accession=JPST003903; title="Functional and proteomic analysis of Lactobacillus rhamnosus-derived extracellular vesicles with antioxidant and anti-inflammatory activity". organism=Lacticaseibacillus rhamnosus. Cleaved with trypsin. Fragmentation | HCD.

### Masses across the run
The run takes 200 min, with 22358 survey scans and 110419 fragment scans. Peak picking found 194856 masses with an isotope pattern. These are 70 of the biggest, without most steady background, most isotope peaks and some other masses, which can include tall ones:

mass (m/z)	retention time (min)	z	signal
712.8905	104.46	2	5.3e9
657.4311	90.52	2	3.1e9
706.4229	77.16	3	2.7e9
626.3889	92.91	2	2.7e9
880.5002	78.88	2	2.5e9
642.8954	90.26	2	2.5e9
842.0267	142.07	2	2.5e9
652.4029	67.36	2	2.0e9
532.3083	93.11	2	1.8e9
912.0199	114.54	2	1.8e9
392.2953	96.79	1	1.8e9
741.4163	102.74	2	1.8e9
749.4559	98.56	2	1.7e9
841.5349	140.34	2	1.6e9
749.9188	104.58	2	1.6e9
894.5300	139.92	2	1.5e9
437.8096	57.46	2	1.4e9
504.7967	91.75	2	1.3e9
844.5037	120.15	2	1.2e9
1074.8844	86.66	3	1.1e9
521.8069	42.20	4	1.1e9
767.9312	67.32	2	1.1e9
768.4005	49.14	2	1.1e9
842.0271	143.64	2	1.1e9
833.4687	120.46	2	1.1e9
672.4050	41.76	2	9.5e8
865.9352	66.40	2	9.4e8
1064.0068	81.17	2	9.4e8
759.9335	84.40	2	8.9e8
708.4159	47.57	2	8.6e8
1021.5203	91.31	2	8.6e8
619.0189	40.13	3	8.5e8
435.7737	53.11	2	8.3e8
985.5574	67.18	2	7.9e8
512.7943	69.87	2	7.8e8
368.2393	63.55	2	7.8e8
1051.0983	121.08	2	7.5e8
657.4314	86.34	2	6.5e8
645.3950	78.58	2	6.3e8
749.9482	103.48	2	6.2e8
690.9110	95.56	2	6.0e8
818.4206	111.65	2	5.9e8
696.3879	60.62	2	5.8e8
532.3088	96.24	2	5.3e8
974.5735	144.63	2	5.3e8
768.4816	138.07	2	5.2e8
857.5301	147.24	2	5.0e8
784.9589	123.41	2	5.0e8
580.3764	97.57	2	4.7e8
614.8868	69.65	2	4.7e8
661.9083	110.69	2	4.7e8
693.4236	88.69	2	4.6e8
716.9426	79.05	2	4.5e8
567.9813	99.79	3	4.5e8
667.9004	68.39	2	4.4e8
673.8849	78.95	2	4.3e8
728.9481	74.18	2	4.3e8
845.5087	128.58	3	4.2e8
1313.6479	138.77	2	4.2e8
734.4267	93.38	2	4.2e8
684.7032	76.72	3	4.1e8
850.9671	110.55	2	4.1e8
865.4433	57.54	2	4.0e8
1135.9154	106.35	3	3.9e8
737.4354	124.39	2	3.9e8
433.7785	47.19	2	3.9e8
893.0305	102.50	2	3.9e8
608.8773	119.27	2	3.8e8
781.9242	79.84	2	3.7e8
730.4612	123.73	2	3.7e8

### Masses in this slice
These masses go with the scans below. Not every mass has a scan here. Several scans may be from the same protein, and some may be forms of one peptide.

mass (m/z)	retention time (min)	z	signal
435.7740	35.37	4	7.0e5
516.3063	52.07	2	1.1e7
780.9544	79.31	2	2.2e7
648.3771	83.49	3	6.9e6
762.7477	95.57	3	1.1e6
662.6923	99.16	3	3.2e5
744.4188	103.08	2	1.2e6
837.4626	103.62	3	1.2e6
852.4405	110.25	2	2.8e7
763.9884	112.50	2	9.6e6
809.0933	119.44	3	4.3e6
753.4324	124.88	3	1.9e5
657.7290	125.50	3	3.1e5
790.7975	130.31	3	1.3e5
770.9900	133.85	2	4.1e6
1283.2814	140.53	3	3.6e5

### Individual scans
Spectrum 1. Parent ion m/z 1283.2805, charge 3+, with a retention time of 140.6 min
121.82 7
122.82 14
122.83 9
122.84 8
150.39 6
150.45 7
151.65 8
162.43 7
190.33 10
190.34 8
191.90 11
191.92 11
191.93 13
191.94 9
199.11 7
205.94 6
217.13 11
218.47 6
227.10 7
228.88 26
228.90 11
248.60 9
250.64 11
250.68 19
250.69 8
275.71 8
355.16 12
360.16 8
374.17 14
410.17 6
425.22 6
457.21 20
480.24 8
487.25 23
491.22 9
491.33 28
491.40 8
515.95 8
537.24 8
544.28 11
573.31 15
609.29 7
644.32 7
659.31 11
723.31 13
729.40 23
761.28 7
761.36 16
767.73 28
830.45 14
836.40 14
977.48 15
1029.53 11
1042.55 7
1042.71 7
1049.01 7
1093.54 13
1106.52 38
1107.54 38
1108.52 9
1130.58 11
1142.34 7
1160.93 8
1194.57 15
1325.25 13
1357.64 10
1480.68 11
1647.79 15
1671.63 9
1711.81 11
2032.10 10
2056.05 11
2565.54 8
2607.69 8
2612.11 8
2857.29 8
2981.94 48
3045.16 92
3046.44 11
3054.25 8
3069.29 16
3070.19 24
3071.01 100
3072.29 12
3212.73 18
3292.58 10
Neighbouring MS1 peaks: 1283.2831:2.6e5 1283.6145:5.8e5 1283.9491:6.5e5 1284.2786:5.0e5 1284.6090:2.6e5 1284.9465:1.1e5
Interpreted peaks: {"y4": 537.24, "y6": 723.31, "y7": 836.40, "y10": 1093.54, "y11": 1194.57, "y12": 1357.64, "y15": 1711.81, "b3": 573.31, "b5": 729.40, "b6": 830.45, "b7": 977.48, "b8": 1106.52, "y6-CH4SO": 659.31, "y10-CH4SO": 1029.53, "y11-CH4SO": 1130.58}
Candidates, best first:
1) (+229.16)-DIDGVTM(+15.99)EPFETVQIDTPEQYTGTVIDAM(+15.99)SQR, very likely, 90%
From: Large ribosomal subunit assembly factor BipA (typA, A0A2A5L9G5)

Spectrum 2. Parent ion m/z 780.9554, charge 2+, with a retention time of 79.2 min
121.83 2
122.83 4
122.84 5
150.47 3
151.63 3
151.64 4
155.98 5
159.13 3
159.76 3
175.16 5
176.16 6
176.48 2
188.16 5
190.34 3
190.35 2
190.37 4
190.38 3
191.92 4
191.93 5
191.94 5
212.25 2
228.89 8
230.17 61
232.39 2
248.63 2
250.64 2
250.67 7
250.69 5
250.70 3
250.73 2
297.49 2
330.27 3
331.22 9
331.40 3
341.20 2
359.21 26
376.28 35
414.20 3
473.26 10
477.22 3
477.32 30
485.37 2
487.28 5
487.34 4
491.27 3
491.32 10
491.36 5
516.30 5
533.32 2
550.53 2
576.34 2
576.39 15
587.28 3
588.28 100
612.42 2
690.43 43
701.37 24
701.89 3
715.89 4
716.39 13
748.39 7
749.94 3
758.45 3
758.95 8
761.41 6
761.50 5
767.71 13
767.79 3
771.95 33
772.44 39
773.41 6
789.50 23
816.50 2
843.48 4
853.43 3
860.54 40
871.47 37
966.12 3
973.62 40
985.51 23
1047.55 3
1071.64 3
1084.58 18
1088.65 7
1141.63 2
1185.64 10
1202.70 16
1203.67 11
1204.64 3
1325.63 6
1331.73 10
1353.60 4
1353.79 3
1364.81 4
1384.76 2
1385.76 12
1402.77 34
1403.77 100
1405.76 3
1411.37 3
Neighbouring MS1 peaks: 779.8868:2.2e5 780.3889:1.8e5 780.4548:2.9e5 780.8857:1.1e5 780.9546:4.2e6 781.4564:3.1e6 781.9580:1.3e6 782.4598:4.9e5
Interpreted peaks: {"y1": 376.28, "y2": 477.32, "y3": 576.39, "y4": 690.43, "y5": 789.50, "y6": 860.54, "y7": 973.62, "y8": 1088.65, "y9": 1202.70, "b1": 359.21, "b2": 473.26, "b3": 588.28, "b4": 701.37, "b6": 871.47, "b7": 985.51, "b8": 1084.58, "b9": 1185.64, "a1": 331.22, "a6": 843.48, "precursor-H2O^2": 771.95, "precursor-NH3^2": 772.44, "whole tag": 230.17}
Candidates, best first:
1) (+229.16)-ENDIAVNVTK(+229.16), near certain, 99%
From: Large ribosomal subunit assembly factor BipA (typA, A0A2A5L9G5)

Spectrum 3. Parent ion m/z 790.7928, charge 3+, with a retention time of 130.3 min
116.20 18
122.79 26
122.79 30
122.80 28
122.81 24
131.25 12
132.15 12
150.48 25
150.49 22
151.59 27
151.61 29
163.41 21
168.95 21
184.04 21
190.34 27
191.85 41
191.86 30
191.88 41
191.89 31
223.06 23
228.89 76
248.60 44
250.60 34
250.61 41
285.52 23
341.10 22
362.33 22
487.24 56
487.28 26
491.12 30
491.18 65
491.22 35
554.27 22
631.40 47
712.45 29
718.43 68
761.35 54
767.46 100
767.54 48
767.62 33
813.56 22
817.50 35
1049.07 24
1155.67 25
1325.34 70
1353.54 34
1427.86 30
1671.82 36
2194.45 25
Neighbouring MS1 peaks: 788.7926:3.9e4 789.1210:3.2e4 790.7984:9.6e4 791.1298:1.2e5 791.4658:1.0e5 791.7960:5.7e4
Interpreted peaks: {"y4": 631.40, "y5": 718.43, "y6": 817.50, "b5": 712.45, "b9": 1155.67}
Candidates, best first:
1) (+229.16)-ALLGQNETVIN(+0.98)GLVSPTGK(+229.16), toss-up, 60%
From: Oxo-acid lyase (CYJ91_07490, A0AAP8J2C8), if the peptide is right

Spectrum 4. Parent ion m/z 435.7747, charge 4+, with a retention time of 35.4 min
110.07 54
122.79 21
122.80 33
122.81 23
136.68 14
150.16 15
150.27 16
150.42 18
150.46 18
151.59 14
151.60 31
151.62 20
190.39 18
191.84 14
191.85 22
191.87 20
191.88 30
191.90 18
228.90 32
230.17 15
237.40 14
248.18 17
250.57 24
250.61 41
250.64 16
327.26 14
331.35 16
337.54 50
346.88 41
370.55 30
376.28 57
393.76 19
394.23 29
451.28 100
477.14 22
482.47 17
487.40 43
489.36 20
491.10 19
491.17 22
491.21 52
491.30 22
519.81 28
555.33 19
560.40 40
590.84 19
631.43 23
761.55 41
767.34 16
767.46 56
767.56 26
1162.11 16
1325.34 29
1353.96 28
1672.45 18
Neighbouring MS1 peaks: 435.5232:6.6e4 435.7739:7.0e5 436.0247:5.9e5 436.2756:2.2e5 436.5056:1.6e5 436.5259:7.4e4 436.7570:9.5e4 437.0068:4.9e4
Interpreted peaks: {"y1": 376.28, "y2": 489.36, "y3": 560.40, "y4": 631.43, "b4^2": 393.76, "b5^2": 451.28, "b6^2": 519.81, "b6^3": 346.88, "b7^2": 555.33, "b7^3": 370.55, "b8^2": 590.84, "b8^3": 394.23, "imm H": 110.07, "whole tag": 230.17}
Candidates, best first:
1) (+229.16)-AAGK(+229.16)DHAAAIK(+229.16), near certain, 99%
From: Large ribosomal subunit assembly factor BipA (typA, A0A2A5L9G5)

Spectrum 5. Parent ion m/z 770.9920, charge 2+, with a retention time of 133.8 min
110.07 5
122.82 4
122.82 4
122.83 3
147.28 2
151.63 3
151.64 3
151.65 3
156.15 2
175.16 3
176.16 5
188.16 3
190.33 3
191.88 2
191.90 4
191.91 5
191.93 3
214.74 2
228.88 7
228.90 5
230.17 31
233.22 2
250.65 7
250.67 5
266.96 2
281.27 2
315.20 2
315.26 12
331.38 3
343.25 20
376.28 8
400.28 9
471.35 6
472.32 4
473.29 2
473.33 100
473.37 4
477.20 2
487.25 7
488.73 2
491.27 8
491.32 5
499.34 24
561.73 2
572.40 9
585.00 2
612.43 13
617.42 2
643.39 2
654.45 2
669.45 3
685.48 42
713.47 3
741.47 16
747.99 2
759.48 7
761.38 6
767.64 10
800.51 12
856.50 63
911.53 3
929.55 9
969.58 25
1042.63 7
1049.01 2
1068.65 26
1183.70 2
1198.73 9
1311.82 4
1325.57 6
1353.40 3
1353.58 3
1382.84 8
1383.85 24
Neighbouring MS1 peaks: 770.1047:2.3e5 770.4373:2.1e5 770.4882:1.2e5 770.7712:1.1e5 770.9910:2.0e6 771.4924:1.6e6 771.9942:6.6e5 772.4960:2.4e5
Interpreted peaks: none made
Candidates, best first: not identified

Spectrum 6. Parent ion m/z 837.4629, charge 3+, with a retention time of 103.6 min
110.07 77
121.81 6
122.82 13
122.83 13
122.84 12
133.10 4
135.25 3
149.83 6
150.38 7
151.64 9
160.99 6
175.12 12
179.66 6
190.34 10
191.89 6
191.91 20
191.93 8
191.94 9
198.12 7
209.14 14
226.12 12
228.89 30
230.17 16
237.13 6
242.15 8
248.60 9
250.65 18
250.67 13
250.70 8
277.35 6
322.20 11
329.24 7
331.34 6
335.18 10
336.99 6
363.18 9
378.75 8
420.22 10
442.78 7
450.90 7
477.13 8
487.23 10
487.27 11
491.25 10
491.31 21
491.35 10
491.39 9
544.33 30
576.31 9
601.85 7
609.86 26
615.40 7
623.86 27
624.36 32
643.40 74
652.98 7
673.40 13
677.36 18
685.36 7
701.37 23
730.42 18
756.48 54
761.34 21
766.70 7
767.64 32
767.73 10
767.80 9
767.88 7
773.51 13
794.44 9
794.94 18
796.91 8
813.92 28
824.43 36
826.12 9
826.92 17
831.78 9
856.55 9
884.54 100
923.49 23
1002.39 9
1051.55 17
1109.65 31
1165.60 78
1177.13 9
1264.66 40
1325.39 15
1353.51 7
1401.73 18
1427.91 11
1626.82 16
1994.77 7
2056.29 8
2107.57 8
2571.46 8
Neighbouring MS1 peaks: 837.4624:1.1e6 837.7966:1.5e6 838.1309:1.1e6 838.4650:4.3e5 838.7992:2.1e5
Interpreted peaks: {"y1": 175.12, "y4": 420.22, "y6": 576.31, "y7": 677.36, "y8": 824.43, "y9": 923.49, "y10": 1051.55, "y11": 1165.60, "y12": 1264.66, "y13": 1401.73, "y13^2": 701.37, "y15": 1626.82, "y15^2": 813.92, "b1": 329.24, "b3": 544.33, "b4": 643.40, "b5": 756.48, "b6": 884.54, "b8": 1109.65, "b9^2": 623.86, "b10^2": 673.40, "b11^2": 730.42, "b12^2": 794.44, "a4": 615.40, "a6": 856.55, "precursor-NH3^3": 831.78, "int(QP-CO)": 198.12, "int(HV-CO)": 209.14, "int(QP)": 226.12, "int(HV)": 237.13, "int(LQ)": 242.15, "int(PQH)": 363.18, "imm H": 110.07, "whole tag": 230.17, "b9^2 13C": 624.36}
Candidates, best first:
1) (+229.16)-VSQVLQPQHVNQVFTGVGTSR, near certain, 99%
From: Oxo-acid lyase (CYJ91_07490, A0AAP8J2C8)

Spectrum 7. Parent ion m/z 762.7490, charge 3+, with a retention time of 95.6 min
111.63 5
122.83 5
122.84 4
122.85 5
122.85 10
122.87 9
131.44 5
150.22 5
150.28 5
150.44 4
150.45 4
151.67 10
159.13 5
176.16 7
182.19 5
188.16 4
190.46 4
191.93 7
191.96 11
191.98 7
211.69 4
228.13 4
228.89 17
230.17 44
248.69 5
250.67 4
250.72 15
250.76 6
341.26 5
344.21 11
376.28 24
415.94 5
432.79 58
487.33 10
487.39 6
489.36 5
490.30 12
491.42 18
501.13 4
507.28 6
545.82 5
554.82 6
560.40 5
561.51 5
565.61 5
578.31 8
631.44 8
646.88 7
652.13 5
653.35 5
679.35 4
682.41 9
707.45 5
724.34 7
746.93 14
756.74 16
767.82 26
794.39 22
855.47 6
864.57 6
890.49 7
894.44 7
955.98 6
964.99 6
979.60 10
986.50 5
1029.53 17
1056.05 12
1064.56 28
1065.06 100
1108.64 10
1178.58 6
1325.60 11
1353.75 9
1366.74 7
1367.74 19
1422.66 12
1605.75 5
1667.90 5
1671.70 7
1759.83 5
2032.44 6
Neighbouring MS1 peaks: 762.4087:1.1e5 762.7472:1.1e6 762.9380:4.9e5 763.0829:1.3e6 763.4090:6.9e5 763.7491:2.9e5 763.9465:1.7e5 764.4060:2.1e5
Interpreted peaks: {"y1": 376.28, "y3": 864.57, "y3^2": 432.79, "y4": 979.60, "y4^2": 490.30, "y5": 1108.64, "y5^2": 554.82, "y7^2": 646.88, "y8^2": 682.41, "y9^2": 746.93, "y12^2": 890.49, "b1": 344.21, "b2": 507.28, "b3": 578.31, "b5": 794.39, "b9": 1178.58, "b11": 1422.66, "b13^2": 955.98, "y5-H2O^2": 545.82, "precursor-H2O^3": 756.74, "whole tag": 230.17}
Candidates, best first:
1) (+229.16)-NYATDEAAIEDMK(+229.16)K(+229.16), near certain, 99%
From: Oxo-acid lyase (CYJ91_07490, A0AAP8J2C8)

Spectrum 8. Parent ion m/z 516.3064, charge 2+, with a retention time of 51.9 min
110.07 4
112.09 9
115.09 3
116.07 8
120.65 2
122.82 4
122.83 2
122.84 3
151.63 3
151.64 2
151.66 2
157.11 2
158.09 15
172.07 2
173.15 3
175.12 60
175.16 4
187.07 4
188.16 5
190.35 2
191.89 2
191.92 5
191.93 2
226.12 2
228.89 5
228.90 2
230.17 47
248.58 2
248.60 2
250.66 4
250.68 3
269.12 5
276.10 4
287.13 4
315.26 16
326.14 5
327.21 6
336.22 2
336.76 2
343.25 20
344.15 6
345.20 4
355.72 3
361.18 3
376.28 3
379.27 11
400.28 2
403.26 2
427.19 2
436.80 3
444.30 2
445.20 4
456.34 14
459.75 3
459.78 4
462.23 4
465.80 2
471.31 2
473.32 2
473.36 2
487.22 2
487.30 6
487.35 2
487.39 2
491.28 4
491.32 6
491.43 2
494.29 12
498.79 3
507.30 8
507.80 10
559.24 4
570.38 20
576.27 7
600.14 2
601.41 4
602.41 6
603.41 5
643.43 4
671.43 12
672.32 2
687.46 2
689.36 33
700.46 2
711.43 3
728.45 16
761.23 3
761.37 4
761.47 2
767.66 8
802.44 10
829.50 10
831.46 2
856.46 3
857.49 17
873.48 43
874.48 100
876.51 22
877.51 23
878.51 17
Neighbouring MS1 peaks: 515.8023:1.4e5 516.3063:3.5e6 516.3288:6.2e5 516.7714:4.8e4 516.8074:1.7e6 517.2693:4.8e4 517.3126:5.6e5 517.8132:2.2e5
Interpreted peaks: {"y1": 175.12, "y3": 361.18, "y4": 462.23, "y5": 576.27, "y6": 689.36, "b1": 343.25, "b2": 456.34, "b3": 570.38, "b4": 671.43, "b5": 728.45, "b6": 857.49, "y1-H2O": 157.11, "y1-NH3": 158.09, "y2-NH3": 287.13, "y3-NH3": 344.15, "y4-NH3": 445.20, "y5-NH3": 559.24, "y6-NH3": 672.32, "b5-NH3": 711.43, "a1": 315.26, "a4": 643.43, "a5": 700.46, "a6": 829.50, "precursor-H2O^2": 507.30, "precursor-NH3^2": 507.80, "imm R-NH3": 112.09, "whole tag": 230.17}
Candidates, best first:
1) (+229.16)-ILNTGER, near certain, 99%
From: Large ribosomal subunit assembly factor BipA (typA, A0A2A5L9G5)

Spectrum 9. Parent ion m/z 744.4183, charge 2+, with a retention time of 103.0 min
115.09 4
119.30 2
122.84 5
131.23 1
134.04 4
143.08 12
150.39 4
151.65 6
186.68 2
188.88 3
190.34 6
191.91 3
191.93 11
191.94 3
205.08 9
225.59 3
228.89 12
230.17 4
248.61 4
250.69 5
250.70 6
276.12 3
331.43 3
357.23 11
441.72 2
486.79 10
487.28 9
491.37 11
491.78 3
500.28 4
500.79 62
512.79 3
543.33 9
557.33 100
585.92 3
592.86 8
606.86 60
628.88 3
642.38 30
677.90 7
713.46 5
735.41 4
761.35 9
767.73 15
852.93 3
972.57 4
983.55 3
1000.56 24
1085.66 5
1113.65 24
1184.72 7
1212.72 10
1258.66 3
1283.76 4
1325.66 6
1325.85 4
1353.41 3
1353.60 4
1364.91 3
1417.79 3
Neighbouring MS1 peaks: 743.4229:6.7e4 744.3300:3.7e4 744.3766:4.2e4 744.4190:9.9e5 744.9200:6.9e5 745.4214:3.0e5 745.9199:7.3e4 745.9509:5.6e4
Interpreted peaks: {"y1": 134.04, "y2": 205.08, "y3": 276.12, "b4": 713.46, "b7": 1000.56, "b7^2": 500.79, "b8": 1113.65, "b8^2": 557.33, "b9": 1212.72, "b9^2": 606.86, "b10": 1283.76, "b10^2": 642.38, "b11^2": 677.90, "b7-NH3": 983.55, "b7-H2O^2": 491.78, "a7": 972.57, "a8": 1085.66, "a9": 1184.72, "precursor-H2O^2": 735.41, "int(AA-CO)": 115.09, "int(AA)": 143.08, "whole tag": 230.17}
Candidates, best first:
1) (+229.16)-RLVDASELVAAD, near certain, 99%
From: Oxo-acid lyase (CYJ91_07490, A0AAP8J2C8)

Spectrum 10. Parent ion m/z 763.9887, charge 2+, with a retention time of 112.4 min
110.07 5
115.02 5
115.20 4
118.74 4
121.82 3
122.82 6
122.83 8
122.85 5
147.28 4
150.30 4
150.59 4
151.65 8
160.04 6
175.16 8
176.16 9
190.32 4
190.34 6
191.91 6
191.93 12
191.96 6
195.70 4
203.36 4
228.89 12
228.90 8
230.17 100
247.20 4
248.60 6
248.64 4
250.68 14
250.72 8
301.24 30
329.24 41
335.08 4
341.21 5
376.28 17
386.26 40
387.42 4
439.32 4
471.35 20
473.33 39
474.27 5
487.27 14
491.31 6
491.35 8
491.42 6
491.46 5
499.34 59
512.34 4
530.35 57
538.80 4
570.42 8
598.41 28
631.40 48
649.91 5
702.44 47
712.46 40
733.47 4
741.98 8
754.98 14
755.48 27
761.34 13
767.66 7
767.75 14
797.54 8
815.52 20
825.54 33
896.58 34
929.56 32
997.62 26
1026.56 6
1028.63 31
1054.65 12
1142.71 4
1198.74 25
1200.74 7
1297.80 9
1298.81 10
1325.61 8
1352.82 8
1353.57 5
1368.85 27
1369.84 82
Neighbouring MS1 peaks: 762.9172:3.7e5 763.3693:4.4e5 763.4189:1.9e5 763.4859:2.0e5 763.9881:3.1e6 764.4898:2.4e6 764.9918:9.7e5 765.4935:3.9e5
Interpreted peaks: {"y1": 376.28, "y2": 473.33, "y3": 530.35, "y4": 631.40, "y5": 702.44, "y6": 815.52, "y7": 929.56, "y8": 1028.63, "y10": 1198.74, "b1": 329.24, "b2": 386.26, "b3": 499.34, "b4": 598.41, "b5": 712.46, "b6": 825.54, "b7": 896.58, "b8": 997.62, "b9": 1054.65, "y3-H2O": 512.34, "a1": 301.24, "a3": 471.35, "a4": 570.42, "a6": 797.54, "precursor-H2O^2": 754.98, "precursor-NH3^2": 755.48, "whole tag": 230.17}
Candidates, best first:
1) (+229.16)-VGIVNLATGPK(+229.16), toss-up, 50%
2) (+229.16)-VGLVNLATGPK(+229.16), toss-up, 50%
Leucine and isoleucine cannot be told apart here.
From: Oxo-acid lyase (CYJ91_07490, A0AAP8J2C8)

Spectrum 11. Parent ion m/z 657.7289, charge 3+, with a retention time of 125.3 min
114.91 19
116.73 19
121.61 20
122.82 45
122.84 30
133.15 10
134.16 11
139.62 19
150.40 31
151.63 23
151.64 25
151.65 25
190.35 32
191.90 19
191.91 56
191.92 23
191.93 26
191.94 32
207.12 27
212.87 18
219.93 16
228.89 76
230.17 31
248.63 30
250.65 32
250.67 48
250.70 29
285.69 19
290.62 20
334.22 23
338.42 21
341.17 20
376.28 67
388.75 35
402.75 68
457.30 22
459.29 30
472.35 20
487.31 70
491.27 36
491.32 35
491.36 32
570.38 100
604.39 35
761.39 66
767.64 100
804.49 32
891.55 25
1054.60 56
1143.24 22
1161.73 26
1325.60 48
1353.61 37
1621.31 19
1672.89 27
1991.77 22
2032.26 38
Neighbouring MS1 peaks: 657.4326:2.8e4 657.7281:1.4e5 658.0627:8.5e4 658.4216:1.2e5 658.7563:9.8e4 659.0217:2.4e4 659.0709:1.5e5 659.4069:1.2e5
Interpreted peaks: {"y1": 376.28, "y3": 604.39, "y7": 1054.60, "b2": 457.30, "b3": 570.38, "b5": 804.49, "b5^2": 402.75, "b6^2": 459.29, "whole tag": 230.17}
Candidates, best first:
1) (+229.16)-QVIPHIYSSIIDK(+229.16), near certain, 99%
From: Oxo-acid lyase (CYJ91_07490, A0AAP8J2C8)

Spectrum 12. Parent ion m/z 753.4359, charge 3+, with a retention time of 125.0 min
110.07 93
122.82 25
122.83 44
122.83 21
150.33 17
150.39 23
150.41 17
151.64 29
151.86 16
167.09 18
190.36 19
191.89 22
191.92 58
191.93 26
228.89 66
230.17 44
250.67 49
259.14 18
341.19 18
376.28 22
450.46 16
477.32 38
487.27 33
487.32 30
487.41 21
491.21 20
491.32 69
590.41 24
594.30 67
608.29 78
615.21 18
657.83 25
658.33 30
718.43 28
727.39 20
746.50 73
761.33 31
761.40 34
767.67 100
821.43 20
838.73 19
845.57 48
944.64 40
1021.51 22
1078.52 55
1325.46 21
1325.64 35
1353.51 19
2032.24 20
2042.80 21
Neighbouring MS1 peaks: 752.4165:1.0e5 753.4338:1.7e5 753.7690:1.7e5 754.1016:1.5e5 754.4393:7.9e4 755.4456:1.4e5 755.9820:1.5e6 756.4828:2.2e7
Interpreted peaks: {"y1": 376.28, "y2": 477.32, "y3": 590.41, "y5": 746.50, "y6": 845.57, "y7": 944.64, "b5": 821.43, "b7": 1021.51, "b8": 1078.52, "b9^2": 608.29, "b10^2": 657.83, "imm H": 110.07, "whole tag": 230.17, "b10^2 13C": 658.33}
Candidates, best first:
1) (+229.16)-DIYEAAEGHVVVGVLTK(+229.16), near certain, 99%
From: Oxo-acid lyase (CYJ91_07490, A0AAP8J2C8)

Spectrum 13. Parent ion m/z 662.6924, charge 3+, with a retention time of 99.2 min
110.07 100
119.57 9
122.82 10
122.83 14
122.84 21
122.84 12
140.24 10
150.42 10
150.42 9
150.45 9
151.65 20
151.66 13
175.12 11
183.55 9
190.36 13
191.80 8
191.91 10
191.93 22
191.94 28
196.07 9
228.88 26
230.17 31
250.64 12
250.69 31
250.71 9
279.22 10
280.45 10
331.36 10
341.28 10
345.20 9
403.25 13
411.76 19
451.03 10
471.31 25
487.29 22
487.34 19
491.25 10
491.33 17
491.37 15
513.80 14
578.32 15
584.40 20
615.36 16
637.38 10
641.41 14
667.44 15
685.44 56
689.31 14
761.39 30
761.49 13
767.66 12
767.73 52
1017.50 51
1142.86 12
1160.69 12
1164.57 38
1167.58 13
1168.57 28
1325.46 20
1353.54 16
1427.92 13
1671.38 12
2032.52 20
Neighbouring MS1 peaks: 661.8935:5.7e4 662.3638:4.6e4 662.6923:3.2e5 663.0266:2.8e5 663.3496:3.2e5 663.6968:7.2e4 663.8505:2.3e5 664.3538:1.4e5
Interpreted peaks: {"y1": 175.12, "y5": 615.36, "y9": 1017.50, "y10": 1164.57, "b2": 471.31, "b3": 584.40, "b4": 685.44, "b5^2": 411.76, "b7^2": 513.80, "b8^2": 578.32, "b4-H2O": 667.44, "imm H": 110.07, "whole tag": 230.17}
Candidates, best first:
1) (+229.16)-QLLTHFGETDNLVNR, near certain, 99%
From: Transcriptional regulator (CYJ91_00305, A0AAP8LWM5)

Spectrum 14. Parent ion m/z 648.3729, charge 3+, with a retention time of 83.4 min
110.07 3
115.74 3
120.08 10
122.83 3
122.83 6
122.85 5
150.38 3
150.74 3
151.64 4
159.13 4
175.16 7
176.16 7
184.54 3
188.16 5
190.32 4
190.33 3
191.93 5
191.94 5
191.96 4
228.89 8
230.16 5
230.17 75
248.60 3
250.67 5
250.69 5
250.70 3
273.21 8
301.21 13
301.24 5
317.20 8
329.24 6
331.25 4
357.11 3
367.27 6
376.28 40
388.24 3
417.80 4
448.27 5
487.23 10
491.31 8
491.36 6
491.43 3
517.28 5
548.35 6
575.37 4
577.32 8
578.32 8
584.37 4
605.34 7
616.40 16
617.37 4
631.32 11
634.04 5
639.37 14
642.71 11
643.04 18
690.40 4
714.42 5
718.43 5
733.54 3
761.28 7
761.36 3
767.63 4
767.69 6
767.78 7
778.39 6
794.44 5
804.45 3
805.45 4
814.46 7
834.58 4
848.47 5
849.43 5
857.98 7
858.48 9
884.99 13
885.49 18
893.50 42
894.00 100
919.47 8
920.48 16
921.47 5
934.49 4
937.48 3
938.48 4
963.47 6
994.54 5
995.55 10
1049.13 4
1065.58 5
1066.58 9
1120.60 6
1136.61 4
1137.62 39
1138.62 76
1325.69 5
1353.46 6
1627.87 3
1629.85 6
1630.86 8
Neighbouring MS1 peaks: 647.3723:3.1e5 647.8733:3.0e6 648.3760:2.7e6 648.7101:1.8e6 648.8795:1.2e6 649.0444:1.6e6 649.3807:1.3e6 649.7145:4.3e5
Interpreted peaks: none made
Candidates, best first: unidentified
Several fragments fit a peptide of similar m/z: (+229.16)-AFELNDK(+229.16), 2+, precursor 647.88. Ions: y1 376.28, b2 448.27, b3 577.32, y3 605.34, b4 690.40, y4 718.43, b5 804.45, b6 919.47, y6 994.54

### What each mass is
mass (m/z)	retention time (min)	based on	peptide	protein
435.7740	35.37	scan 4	(+229.16)-AAGK(+229.16)DHAAAIK(+229.16)	typA
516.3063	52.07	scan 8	(+229.16)-ILNTGER	typA
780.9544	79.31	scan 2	(+229.16)-ENDIAVNVTK(+229.16)	typA
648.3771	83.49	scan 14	unassigned	-
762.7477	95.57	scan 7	(+229.16)-NYATDEAAIEDMK(+229.16)K(+229.16)	Oxo-acid lyase (A0AAP8J2C8)
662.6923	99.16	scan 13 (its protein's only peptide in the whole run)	(+229.16)-QLLTHFGETDNLVNR	Transcriptional regulator (A0AAP8LWM5) (rests on one peptide)
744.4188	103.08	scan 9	(+229.16)-RLVDASELVAAD	Oxo-acid lyase (A0AAP8J2C8)
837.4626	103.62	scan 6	(+229.16)-VSQVLQPQHVNQVFTGVGTSR	Oxo-acid lyase (A0AAP8J2C8)
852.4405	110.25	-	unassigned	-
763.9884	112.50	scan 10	(+229.16)-VGIVNLATGPK(+229.16) (I or L uncertain)	Oxo-acid lyase (A0AAP8J2C8)
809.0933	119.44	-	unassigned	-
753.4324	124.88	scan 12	(+229.16)-DIYEAAEGHVVVGVLTK(+229.16)	Oxo-acid lyase (A0AAP8J2C8)
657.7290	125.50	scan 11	(+229.16)-QVIPHIYSSIIDK(+229.16)	Oxo-acid lyase (A0AAP8J2C8)
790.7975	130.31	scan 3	(+229.16)-ALLGQNETVIN(+0.98)GLVSPTGK(+229.16) (uncertain)	Oxo-acid lyase (A0AAP8J2C8), if the peptide is right
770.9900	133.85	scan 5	unassigned	-
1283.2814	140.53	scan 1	(+229.16)-DIDGVTM(+15.99)EPFETVQIDTPEQYTGTVIDAM(+15.99)SQR	typA

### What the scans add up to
- Scans 1, 2, 4 and 8: 4 peptides of Large ribosomal subunit assembly factor BipA (typA, A0A2A5L9G5). These scans cover residues 395-426, 534-543, 552-562 and 595-601 of its 614 residues.
- Scans 6, 7, 9, 10, 11 and 12: 6 peptides of Oxo-acid lyase (CYJ91_07490, A0AAP8J2C8). These scans cover residues 26-56, 83-103, 123-133, 212-224 and 243-254 of its 254 residues. Scan 3 may belong here too.